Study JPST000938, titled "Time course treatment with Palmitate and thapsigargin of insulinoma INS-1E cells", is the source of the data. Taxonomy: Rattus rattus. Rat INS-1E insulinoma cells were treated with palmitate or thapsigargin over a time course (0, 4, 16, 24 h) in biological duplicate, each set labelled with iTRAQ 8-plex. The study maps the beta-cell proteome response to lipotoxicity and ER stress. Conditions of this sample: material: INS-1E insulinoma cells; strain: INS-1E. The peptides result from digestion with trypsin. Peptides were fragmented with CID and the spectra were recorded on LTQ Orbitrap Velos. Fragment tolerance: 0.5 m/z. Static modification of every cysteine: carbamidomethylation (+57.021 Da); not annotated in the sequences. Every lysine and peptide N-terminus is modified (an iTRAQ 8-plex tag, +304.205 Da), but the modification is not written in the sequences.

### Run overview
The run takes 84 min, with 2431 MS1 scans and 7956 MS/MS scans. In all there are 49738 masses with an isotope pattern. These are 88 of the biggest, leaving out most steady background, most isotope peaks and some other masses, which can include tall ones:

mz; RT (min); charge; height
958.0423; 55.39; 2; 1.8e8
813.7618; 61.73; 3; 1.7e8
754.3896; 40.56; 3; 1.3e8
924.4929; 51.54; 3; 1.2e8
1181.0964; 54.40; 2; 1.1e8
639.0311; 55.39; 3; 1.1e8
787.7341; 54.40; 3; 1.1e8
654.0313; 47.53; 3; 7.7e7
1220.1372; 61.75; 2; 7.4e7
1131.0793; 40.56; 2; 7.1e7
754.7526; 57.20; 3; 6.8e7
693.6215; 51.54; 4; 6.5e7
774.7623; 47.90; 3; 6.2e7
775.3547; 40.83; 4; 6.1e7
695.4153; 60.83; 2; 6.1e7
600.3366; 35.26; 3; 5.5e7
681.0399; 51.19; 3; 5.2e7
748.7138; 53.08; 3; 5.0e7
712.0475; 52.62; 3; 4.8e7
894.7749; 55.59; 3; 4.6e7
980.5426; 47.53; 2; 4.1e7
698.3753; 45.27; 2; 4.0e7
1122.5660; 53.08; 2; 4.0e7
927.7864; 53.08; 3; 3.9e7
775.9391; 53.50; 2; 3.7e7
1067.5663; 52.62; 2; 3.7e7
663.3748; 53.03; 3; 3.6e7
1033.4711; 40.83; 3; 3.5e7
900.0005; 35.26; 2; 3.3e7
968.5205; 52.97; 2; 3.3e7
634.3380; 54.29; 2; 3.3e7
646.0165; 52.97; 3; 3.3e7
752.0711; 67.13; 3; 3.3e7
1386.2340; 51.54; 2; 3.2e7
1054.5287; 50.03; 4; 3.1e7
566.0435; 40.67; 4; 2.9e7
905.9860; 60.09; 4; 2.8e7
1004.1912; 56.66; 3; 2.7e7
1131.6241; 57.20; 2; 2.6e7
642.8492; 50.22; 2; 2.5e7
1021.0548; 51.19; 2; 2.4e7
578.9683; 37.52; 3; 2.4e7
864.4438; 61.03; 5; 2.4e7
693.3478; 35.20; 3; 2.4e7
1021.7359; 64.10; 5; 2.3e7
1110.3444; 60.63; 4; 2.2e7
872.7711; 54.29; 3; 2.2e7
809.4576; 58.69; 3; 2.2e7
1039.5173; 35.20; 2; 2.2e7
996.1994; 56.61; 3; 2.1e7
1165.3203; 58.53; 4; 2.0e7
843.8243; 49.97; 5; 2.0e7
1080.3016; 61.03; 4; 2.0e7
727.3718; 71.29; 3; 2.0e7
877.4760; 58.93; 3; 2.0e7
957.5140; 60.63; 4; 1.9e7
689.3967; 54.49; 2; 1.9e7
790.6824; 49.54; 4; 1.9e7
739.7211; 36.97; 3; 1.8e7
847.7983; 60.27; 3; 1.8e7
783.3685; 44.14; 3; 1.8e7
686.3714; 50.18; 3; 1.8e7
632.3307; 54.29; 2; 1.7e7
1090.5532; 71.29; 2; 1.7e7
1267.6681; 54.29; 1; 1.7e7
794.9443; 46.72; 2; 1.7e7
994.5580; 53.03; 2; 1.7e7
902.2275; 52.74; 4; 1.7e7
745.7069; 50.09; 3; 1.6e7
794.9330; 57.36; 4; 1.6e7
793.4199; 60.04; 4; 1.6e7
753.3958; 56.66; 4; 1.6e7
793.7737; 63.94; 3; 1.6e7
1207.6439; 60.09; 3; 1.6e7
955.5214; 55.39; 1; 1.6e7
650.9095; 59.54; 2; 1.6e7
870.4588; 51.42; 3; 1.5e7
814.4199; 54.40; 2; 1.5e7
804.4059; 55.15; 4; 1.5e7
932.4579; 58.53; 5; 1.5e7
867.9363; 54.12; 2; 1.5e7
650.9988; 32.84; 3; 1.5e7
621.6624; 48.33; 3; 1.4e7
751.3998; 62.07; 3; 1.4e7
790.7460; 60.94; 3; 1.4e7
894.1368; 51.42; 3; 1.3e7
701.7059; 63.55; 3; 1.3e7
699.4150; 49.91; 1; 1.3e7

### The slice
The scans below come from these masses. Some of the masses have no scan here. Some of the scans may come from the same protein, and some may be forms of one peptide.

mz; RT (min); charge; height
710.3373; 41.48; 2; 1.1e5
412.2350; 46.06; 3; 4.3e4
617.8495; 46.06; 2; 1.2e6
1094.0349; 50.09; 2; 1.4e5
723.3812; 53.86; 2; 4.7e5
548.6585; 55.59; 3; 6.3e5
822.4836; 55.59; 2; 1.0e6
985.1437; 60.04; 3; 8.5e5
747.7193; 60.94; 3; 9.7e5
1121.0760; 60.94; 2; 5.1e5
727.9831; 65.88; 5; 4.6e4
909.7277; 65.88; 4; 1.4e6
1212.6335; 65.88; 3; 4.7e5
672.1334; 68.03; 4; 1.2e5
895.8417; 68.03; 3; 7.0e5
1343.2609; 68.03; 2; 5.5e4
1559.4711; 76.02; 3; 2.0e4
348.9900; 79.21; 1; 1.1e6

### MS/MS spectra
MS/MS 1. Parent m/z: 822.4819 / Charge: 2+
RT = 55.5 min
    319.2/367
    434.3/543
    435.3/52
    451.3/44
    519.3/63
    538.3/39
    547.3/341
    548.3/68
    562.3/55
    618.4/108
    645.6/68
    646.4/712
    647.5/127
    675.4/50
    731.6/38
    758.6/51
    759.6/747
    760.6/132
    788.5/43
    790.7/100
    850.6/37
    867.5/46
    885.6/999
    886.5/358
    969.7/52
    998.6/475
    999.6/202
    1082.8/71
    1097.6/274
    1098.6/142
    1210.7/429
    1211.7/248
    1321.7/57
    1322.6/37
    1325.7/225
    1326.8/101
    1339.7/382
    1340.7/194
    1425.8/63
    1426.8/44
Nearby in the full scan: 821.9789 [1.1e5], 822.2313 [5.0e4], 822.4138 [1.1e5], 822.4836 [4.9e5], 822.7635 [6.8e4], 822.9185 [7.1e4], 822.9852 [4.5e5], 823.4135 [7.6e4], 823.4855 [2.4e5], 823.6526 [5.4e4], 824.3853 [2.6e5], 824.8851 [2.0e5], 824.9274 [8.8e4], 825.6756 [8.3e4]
Ion assignments: y3 +GSR = 319.2 | y5 +QN[Deamidated] = 562.3 | y6 +I = 675.4 | y7 +L = 788.5 | y8 +P = 885.6 | y9 +I = 998.6 | y10 +V = 1097.6 | y11 +L = 1210.7 | b2 +EL = 547.3 | b3 +V = 646.4 | b4 +I = 759.6 | b6 +PL = 969.7 | b7 +I = 1082.8 | b9 +QN[Deamidated] = 1325.7 | y8-18 = 867.5 | a2 = 519.3 | a3 = 618.4 | a4 = 731.6 | y4 or b1 = 434.3 | b2 13C = 548.3 | b3 13C = 647.5 | b4 13C = 760.6 | y8 13C = 886.5 | y9 13C = 999.6 | y10 13C = 1098.6 | y11 13C = 1211.7 | b9 13C = 1326.8
Best match: ELVIPLIQN[Deamidated]GSR
How sure: likely
Other contenders: ELVIPLIQ[Deamidated]NGSR [unlikely]
Too few site-determining ions to place the modification firmly.
From: G-patch domain and KOW motifs-containing protein (Gpkow, G3V8Z3, Rattus norvegicus)

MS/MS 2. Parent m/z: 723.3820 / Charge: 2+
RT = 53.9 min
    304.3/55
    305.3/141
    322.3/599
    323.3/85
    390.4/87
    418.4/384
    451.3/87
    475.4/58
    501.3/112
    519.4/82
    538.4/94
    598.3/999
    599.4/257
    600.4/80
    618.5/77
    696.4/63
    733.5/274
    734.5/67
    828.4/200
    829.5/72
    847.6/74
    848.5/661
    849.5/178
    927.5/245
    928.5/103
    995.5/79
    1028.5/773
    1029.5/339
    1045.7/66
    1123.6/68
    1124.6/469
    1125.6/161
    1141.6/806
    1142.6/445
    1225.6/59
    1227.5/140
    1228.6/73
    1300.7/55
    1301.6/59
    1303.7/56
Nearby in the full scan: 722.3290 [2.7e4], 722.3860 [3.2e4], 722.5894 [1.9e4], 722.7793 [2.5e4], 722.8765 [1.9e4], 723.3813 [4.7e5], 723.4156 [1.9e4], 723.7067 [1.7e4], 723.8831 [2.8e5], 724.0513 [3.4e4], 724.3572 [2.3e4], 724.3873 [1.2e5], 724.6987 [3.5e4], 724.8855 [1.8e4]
Ion assignments: y2 +FR = 322.3 | y3 +E = 451.3 | y4 +F = 598.3 | y6 +DD = 828.4 | y7 +V = 927.5 | y8 +T = 1028.5 | b1 +L = 418.4 | b2 +T = 519.4 | b3 +V = 618.5 | b4 +D = 733.5 | b5 +D = 848.5 | b6 +F = 995.5 | b7 +E = 1124.6 | y2-18 = 304.3 | y2-17 = 305.3 | y5-17 = 696.4 | b2-18 = 501.3 | a1 = 390.4 | y4 13C = 599.4 | b4 13C = 734.5 | y6 13C = 829.5 | b5 13C = 849.5 | y7 13C = 928.5 | y8 13C = 1029.5 | b7 13C = 1125.6
Best match: LTVDDFEFR
How sure: confident
From: Importin N-terminal domain-containing protein (Ipo11, A0ABK0LEZ4, Rattus norvegicus)

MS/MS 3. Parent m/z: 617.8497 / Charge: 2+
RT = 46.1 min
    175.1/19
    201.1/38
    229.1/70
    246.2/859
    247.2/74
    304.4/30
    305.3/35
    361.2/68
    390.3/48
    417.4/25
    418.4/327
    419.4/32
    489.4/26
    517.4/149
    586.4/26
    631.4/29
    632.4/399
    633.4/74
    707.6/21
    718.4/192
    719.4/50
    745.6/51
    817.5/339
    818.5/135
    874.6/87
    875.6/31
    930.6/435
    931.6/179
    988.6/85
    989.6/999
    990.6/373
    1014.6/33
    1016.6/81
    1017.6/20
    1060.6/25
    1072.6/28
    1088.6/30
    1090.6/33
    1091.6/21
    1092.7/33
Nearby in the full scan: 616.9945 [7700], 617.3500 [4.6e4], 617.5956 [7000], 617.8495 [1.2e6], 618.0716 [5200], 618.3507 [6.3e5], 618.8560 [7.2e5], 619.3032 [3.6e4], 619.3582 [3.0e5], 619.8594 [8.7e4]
Ion assignments: y1 +R = 175.1 | y2 +A = 246.2 | y3 +D = 361.2 | y6 +DIE = 718.4 | y7 +V = 817.5 | b1 +L = 418.4 | b2 +V = 517.4 | b3 +D = 632.4 | b4 +I = 745.6 | b5 +E = 874.6 | b6 +D = 989.6 | b7 +A = 1060.6 | y2-17 = 229.1 | y5-17 = 586.4 | a1 = 390.3 | a2 = 489.4 | b1 13C = 419.4 | b3 13C = 633.4 | y6 13C = 719.4 | y7 13C = 818.5 | b5 13C = 875.6 | b6 13C = 990.6
Best match: LVDIEDAR
How sure: confident
From: Sodium/hydrogen exchanger 8 (Slc9a8, Q4L208, Rattus norvegicus)

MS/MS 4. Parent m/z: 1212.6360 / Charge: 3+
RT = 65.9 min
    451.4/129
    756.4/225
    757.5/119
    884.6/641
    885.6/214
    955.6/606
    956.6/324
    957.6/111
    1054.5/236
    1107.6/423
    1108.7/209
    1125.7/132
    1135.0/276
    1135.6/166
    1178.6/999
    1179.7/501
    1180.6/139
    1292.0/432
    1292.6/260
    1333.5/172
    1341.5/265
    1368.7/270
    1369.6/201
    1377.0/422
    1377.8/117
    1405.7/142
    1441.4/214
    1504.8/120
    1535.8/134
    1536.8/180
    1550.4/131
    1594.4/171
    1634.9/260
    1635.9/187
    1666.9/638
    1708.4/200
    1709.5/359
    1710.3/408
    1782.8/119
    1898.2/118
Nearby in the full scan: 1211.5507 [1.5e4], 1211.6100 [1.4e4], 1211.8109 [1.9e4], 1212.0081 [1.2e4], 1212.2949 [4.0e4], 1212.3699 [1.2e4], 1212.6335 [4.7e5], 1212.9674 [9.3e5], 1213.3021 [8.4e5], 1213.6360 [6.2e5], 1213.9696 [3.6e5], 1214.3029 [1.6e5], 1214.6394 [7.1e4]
Ion assignments: y1 +K = 451.4 | y4 +M[Oxidation]AS = 756.4 | y6 +GA = 884.6 | y7 +A = 955.6 | y8 +V = 1054.5 | y9 +A = 1125.7 | y11 +DQ = 1368.7 | b9 = 1178.6 | b12 +PFI = 1535.8 | b13 +V = 1634.9 | b19(2+) = 1135.0 | b22(2+) +DQA = 1292.0 | b24(2+) +VA = 1377.0 | b8 or y19(2+) = 1107.6 | b23(2+) or y24-18(2+) = 1341.5 | b25(2+) or b11-17 = 1405.7 | y4 13C = 757.5 | y6 13C = 885.6 | y7 13C = 956.6 | b9 13C = 1179.7 | y11 13C = 1369.6 | b13 13C = 1635.9
Best match: VSM[Oxidation]ELGGLAPFIVFDSANVDQAVAGAM[Oxidation]ASK
How sure: probable
From: Succinate-semialdehyde dehydrogenase, mitochondrial (Aldh5a1, P51650, Rattus norvegicus)

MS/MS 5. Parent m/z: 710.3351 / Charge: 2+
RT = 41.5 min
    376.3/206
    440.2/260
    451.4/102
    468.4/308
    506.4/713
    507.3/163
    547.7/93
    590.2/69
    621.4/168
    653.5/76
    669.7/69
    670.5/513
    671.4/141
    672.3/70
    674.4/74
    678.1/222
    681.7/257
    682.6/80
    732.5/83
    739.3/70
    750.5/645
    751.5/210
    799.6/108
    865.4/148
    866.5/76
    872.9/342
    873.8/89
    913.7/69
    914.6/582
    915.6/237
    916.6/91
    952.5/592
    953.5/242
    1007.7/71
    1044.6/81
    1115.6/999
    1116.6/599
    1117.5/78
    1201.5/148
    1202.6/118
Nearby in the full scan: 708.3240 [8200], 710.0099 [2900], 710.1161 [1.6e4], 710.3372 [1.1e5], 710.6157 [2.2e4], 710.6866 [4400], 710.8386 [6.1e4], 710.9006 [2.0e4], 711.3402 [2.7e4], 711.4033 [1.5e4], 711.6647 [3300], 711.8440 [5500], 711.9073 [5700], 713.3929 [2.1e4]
Ion assignments: y3 +IW[Dioxidation]R = 506.4 | y4 +D = 621.4 | y5 +E = 750.5 | y6 +D = 865.4 | y7 +S = 952.5 | b1 +Y = 468.4 | b3 +SD = 670.5 | b4 +E = 799.6 | b5 +D = 914.6 | y5-18 = 732.5 | b3-17 = 653.5 | y3 13C = 507.3 | b3 13C = 671.4 | y5 13C = 751.5 | y6 13C = 866.5 | b5 13C = 915.6 | y7 13C = 953.5
Best match: YSDEDIW[Dioxidation]R
How sure: probable
From: ATP-binding cassette sub-family C member 3 (Abcc3, O88563, Rattus norvegicus)

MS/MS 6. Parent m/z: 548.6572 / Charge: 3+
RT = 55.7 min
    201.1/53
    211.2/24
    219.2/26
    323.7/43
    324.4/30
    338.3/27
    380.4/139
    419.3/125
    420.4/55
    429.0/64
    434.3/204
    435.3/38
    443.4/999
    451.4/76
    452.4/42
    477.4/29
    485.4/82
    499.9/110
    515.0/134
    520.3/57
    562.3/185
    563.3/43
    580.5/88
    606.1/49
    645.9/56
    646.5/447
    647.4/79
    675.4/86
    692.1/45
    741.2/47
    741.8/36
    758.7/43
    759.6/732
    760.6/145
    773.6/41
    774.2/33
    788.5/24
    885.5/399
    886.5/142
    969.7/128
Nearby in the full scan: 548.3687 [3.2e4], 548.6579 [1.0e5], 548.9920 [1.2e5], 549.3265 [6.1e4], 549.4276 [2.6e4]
Ion assignments: y5 = 562.3 | y6 +I = 675.4 | y6(2+) = 338.3 | y7 +L = 788.5 | y8 +P = 885.5 | y8(2+) = 443.4 | y9(2+) +I = 499.9 | b3 +ELV = 646.5 | b4 +I = 759.6 | b4(2+) = 380.4 | b6 +PL = 969.7 | b6(2+) = 485.4 | b10(2+) = 692.1 | b1 or y4 = 434.3 | y5 13C = 563.3 | b3 13C = 647.4 | b4 13C = 760.6 | y8 13C = 886.5
Best match: ELVIPLIQN[Deamidated]GSR
How sure: probable
From: G-patch domain and KOW motifs-containing protein (Gpkow, G3V8Z3, Rattus norvegicus)

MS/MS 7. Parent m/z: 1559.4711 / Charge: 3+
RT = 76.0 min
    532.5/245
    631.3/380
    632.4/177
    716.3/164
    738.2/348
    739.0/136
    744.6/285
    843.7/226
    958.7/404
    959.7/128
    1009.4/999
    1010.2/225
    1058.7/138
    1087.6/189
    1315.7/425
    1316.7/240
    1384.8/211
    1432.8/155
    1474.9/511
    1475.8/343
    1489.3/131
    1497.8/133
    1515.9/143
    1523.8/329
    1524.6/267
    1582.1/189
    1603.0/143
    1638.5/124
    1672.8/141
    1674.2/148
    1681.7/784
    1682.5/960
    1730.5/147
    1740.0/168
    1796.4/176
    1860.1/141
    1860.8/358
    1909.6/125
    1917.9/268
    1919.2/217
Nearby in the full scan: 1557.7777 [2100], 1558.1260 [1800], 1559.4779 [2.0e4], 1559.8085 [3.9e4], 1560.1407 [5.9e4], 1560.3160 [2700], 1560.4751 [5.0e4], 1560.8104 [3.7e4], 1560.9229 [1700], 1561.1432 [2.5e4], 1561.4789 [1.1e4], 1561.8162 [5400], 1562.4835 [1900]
Ion assignments: y13 = 1474.9 | y13(2+) = 738.2 | y18(2+) = 1009.4 | y25(2+) = 1432.8 | y26(2+) +I = 1489.3 | y30(2+) = 1681.7 | y33(2+) +ELD = 1860.1 | y34(2+) +D = 1917.9 | b2 +NL = 532.5 | b4 +VL = 744.6 | b5 +V = 843.7 | b6 +D = 958.7 | b7 +E = 1087.6 | b9 +LD = 1315.7 | b11 +SL = 1515.9 | b12 +S = 1603.0 | b10-18 = 1384.8 | b6 13C = 959.7 | b9 13C = 1316.7 | y13 13C = 1475.8
Best match: NLVLVDELDSLSPILFCQIADLANEDTPQLYVACGRGPR
How sure: probable
From: Splicing factor 3B subunit 3 (Sf3b3, E9PT66, Rattus norvegicus)

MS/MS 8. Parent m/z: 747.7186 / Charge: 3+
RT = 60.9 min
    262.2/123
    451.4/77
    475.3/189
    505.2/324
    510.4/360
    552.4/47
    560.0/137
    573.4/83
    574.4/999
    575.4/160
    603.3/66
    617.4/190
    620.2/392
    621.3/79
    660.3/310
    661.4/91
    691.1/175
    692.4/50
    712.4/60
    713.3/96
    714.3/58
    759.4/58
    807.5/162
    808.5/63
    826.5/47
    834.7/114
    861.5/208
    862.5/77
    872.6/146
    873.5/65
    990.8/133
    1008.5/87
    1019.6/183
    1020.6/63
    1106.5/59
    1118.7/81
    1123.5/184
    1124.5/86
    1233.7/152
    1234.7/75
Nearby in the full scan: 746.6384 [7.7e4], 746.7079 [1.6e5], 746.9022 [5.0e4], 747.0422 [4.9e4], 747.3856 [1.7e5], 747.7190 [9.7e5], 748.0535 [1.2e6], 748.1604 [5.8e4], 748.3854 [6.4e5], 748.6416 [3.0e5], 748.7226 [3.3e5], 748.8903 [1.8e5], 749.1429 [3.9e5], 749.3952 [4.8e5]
Ion assignments: y2 +SR = 262.2 | y4 +NE = 505.2 | y5 +D = 620.2 | y7 +IQ = 861.5 | y8 +F = 1008.5 | y9 +D = 1123.5 | y14(2+) = 834.7 | b2 +GL = 475.3 | b3 +V = 574.4 | b6 +PSN = 872.6 | b7 +F = 1019.6 | b7(2+) = 510.4 | b8 +V = 1118.7 | b8(2+) = 560.0 | b9 +D = 1233.7 | b9(2+) = 617.4 | b10(2+) +F = 691.1 | b15(2+) = 990.8 | y9-17 = 1106.5 | b3 13C = 575.4 | y5 13C = 621.3 | y7 13C = 862.5 | b6 13C = 873.5 | b7 13C = 1020.6 | y9 13C = 1124.5 | b9 13C = 1234.7
Best match: GLVPSNFVDFIQDNESR
How sure: confident
From: RIMS-binding protein 2 (Rimbp2, Q9JIR1, Rattus norvegicus)

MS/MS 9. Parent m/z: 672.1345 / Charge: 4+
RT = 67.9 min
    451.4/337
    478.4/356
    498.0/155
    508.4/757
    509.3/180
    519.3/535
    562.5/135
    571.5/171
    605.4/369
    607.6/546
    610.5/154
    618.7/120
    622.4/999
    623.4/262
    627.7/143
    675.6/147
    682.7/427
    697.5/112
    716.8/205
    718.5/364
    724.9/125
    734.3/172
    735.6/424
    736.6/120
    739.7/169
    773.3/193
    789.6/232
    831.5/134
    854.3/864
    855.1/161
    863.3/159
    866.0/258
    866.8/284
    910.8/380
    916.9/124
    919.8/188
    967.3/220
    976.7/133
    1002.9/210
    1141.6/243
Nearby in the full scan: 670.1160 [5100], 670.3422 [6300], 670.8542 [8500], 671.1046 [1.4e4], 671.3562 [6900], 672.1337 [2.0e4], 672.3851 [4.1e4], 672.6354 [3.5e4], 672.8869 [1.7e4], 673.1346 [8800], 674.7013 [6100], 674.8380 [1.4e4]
Ion assignments: y1 +K = 451.4 | y2 +G = 508.4 | y3 +N = 622.4 | y4 +L = 735.6 | y8(2+) = 610.5 | y10(2+) +IV = 716.8 | y11(2+) +L = 773.3 | y13(2+) +GE = 866.0 | y14(2+) +T = 916.9 | y16(2+) +GD = 1002.9 | b2 +TL = 519.3 | b6(2+) = 478.4 | b8 +GE = 1141.6 | b8(2+) = 571.5 | b9(2+) +L = 627.7 | b11(2+) +IV = 734.3 | b13(2+) +EE = 863.3 | b14(2+) +L = 919.8 | y3-17 = 605.4 | b10-18(2+) = 675.6 | b11-18(2+) = 724.9 | b12-18(2+) = 789.6 | y2 13C = 509.3 | y3 13C = 623.4 | y4 13C = 736.6
Best match: TLYGDTGELIVEELLLNGK
How sure: confident
From: DNA-directed RNA polymerase III subunit RPC3 (Polr3c, Q5XIL3, Rattus norvegicus)

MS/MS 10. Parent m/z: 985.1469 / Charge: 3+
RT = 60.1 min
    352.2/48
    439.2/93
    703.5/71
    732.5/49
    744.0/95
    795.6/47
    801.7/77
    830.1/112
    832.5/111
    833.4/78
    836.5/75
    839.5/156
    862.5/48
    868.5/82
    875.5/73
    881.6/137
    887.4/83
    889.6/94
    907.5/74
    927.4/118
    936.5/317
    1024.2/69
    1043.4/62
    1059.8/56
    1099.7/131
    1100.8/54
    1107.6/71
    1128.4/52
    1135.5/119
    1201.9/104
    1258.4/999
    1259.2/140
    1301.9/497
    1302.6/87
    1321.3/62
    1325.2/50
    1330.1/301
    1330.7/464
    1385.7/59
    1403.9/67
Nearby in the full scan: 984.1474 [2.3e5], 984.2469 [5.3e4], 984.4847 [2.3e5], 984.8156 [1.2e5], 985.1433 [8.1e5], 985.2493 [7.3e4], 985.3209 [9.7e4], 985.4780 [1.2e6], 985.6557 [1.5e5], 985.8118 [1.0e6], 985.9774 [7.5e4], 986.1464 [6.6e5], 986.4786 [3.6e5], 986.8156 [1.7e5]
Ion assignments: y3 +GFE = 352.2 | y4 +S = 439.2 | y7 +HM[Oxidation]I = 836.5 | y8 +A = 907.5 | y10 +DI = 1135.5 | b4 = 703.5 | b5 +E = 832.5 | b6 +G = 889.6 | b8 +PL = 1099.7 | b11 +SAQ = 1385.7 | b12(2+) +T = 744.0 | b17(2+) = 1059.8 | b18(2+) +H = 1128.4 | b19(2+) +M[Oxidation] = 1201.9 | b20(2+) +I = 1258.4 | b21(2+) +S = 1301.9 | b22(2+) +G = 1330.1 | b23(2+) +F = 1403.9 | y15-18(2+) = 875.5 | b22-18(2+) = 1321.3 | b8 13C = 1100.8
Best match: GVEIEGPLSAQTNW[Dioxidation]DIAHM[Oxidation]ISGFE
How sure: likely
Other contenders: GVEIEGPLSAQTNW[Dioxidation]DIAH[Oxidation]MISGFE [unlikely]
Too few site-determining ions to place the modification firmly.
From: Proteasome subunit beta type-4 (Psmb4, G3V8U9, Rattus norvegicus)

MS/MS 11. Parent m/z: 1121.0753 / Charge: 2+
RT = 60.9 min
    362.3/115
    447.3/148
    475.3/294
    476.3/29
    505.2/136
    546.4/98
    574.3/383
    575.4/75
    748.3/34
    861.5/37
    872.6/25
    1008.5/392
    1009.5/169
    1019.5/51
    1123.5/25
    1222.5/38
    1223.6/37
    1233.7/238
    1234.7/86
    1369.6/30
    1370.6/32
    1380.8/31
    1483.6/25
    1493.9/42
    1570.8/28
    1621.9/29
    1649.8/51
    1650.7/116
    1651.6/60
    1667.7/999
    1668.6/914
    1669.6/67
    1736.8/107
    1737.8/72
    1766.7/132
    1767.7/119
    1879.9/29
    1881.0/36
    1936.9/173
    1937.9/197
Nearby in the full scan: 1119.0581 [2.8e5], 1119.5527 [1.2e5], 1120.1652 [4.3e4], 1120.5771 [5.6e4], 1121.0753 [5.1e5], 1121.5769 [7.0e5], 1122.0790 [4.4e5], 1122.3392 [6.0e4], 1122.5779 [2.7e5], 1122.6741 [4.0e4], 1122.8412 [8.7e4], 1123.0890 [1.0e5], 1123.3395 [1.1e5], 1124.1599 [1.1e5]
The same neutral mass as scan 8, at another charge and at about the same time. Shared peaks include that scan's b3, b6, b7, b9, y4, y7, y8 and y9.
Ion assignments: y4 = 505.2 | y6 +QD = 748.3 | y7 +I = 861.5 | y8 +F = 1008.5 | y9 +D = 1123.5 | y10 +V = 1222.5 | y11 +F = 1369.6 | y12 +N = 1483.6 | y13 +S = 1570.8 | y14 +P = 1667.7 | y15 +V = 1766.7 | y16 +L = 1879.9 | b1 +G = 362.3 | b2 +L = 475.3 | b3 +V = 574.3 | b6 +PSN = 872.6 | b7 +F = 1019.5 | b9 +VD = 1233.7 | b10 +F = 1380.8 | b11 +I = 1493.9 | b12 +Q = 1621.9 | b13 +D = 1736.8 | y14-18 = 1649.8 | y14-17 = 1650.7 | a2 = 447.3 | a3 = 546.4 | b2 13C = 476.3 | b3 13C = 575.4 | y8 13C = 1009.5 | y10 13C = 1223.6 | b9 13C = 1234.7 | y11 13C = 1370.6 | y14-17 13C = 1651.6 | y14 13C = 1668.6 | b13 13C = 1737.8 | y15 13C = 1767.7 | y16 13C = 1881.0
Best match: GLVPSNFVDFIQDNESR
How sure: confident
From: RIMS-binding protein 2 (Rimbp2, Q9JIR1, Rattus norvegicus)

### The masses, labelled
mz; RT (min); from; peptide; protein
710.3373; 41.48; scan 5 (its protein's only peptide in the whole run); YSDEDIW[Dioxidation]R; Abcc3 (rests on one peptide)
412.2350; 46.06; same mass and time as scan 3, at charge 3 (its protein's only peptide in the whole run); LVDIEDAR; Slc9a8 (rests on one peptide)
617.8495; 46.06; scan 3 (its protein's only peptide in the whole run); LVDIEDAR; Slc9a8 (rests on one peptide)
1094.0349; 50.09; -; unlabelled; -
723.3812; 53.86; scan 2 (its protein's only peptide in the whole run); LTVDDFEFR; Ipo11 (rests on one peptide)
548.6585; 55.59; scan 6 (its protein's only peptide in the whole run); ELVIPLIQN[Deamidated]GSR; Gpkow (rests on one peptide)
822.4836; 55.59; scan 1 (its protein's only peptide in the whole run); ELVIPLIQN[Deamidated]GSR (site uncertain); Gpkow (rests on one peptide)
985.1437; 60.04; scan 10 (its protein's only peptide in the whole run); GVEIEGPLSAQTNW[Dioxidation]DIAHM[Oxidation]ISGFE (site uncertain); Psmb4 (rests on one peptide)
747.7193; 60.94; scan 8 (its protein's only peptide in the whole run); GLVPSNFVDFIQDNESR; Rimbp2 (rests on one peptide)
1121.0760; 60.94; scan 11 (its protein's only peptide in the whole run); GLVPSNFVDFIQDNESR; Rimbp2 (rests on one peptide)
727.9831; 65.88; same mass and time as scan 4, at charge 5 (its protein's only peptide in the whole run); VSM[Oxidation]ELGGLAPFIVFDSANVDQAVAGAM[Oxidation]ASK; Aldh5a1 (rests on one peptide)
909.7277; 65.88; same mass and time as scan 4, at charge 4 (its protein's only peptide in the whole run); VSM[Oxidation]ELGGLAPFIVFDSANVDQAVAGAM[Oxidation]ASK; Aldh5a1 (rests on one peptide)
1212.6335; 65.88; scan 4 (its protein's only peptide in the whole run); VSM[Oxidation]ELGGLAPFIVFDSANVDQAVAGAM[Oxidation]ASK; Aldh5a1 (rests on one peptide)
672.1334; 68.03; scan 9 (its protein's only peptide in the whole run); TLYGDTGELIVEELLLNGK; Polr3c (rests on one peptide)
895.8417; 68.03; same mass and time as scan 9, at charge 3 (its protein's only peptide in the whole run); TLYGDTGELIVEELLLNGK; Polr3c (rests on one peptide)
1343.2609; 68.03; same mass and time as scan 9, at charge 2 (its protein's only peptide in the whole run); TLYGDTGELIVEELLLNGK; Polr3c (rests on one peptide)
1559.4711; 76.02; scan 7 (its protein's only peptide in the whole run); NLVLVDELDSLSPILFCQIADLANEDTPQLYVACGRGPR; Sf3b3 (rests on one peptide)
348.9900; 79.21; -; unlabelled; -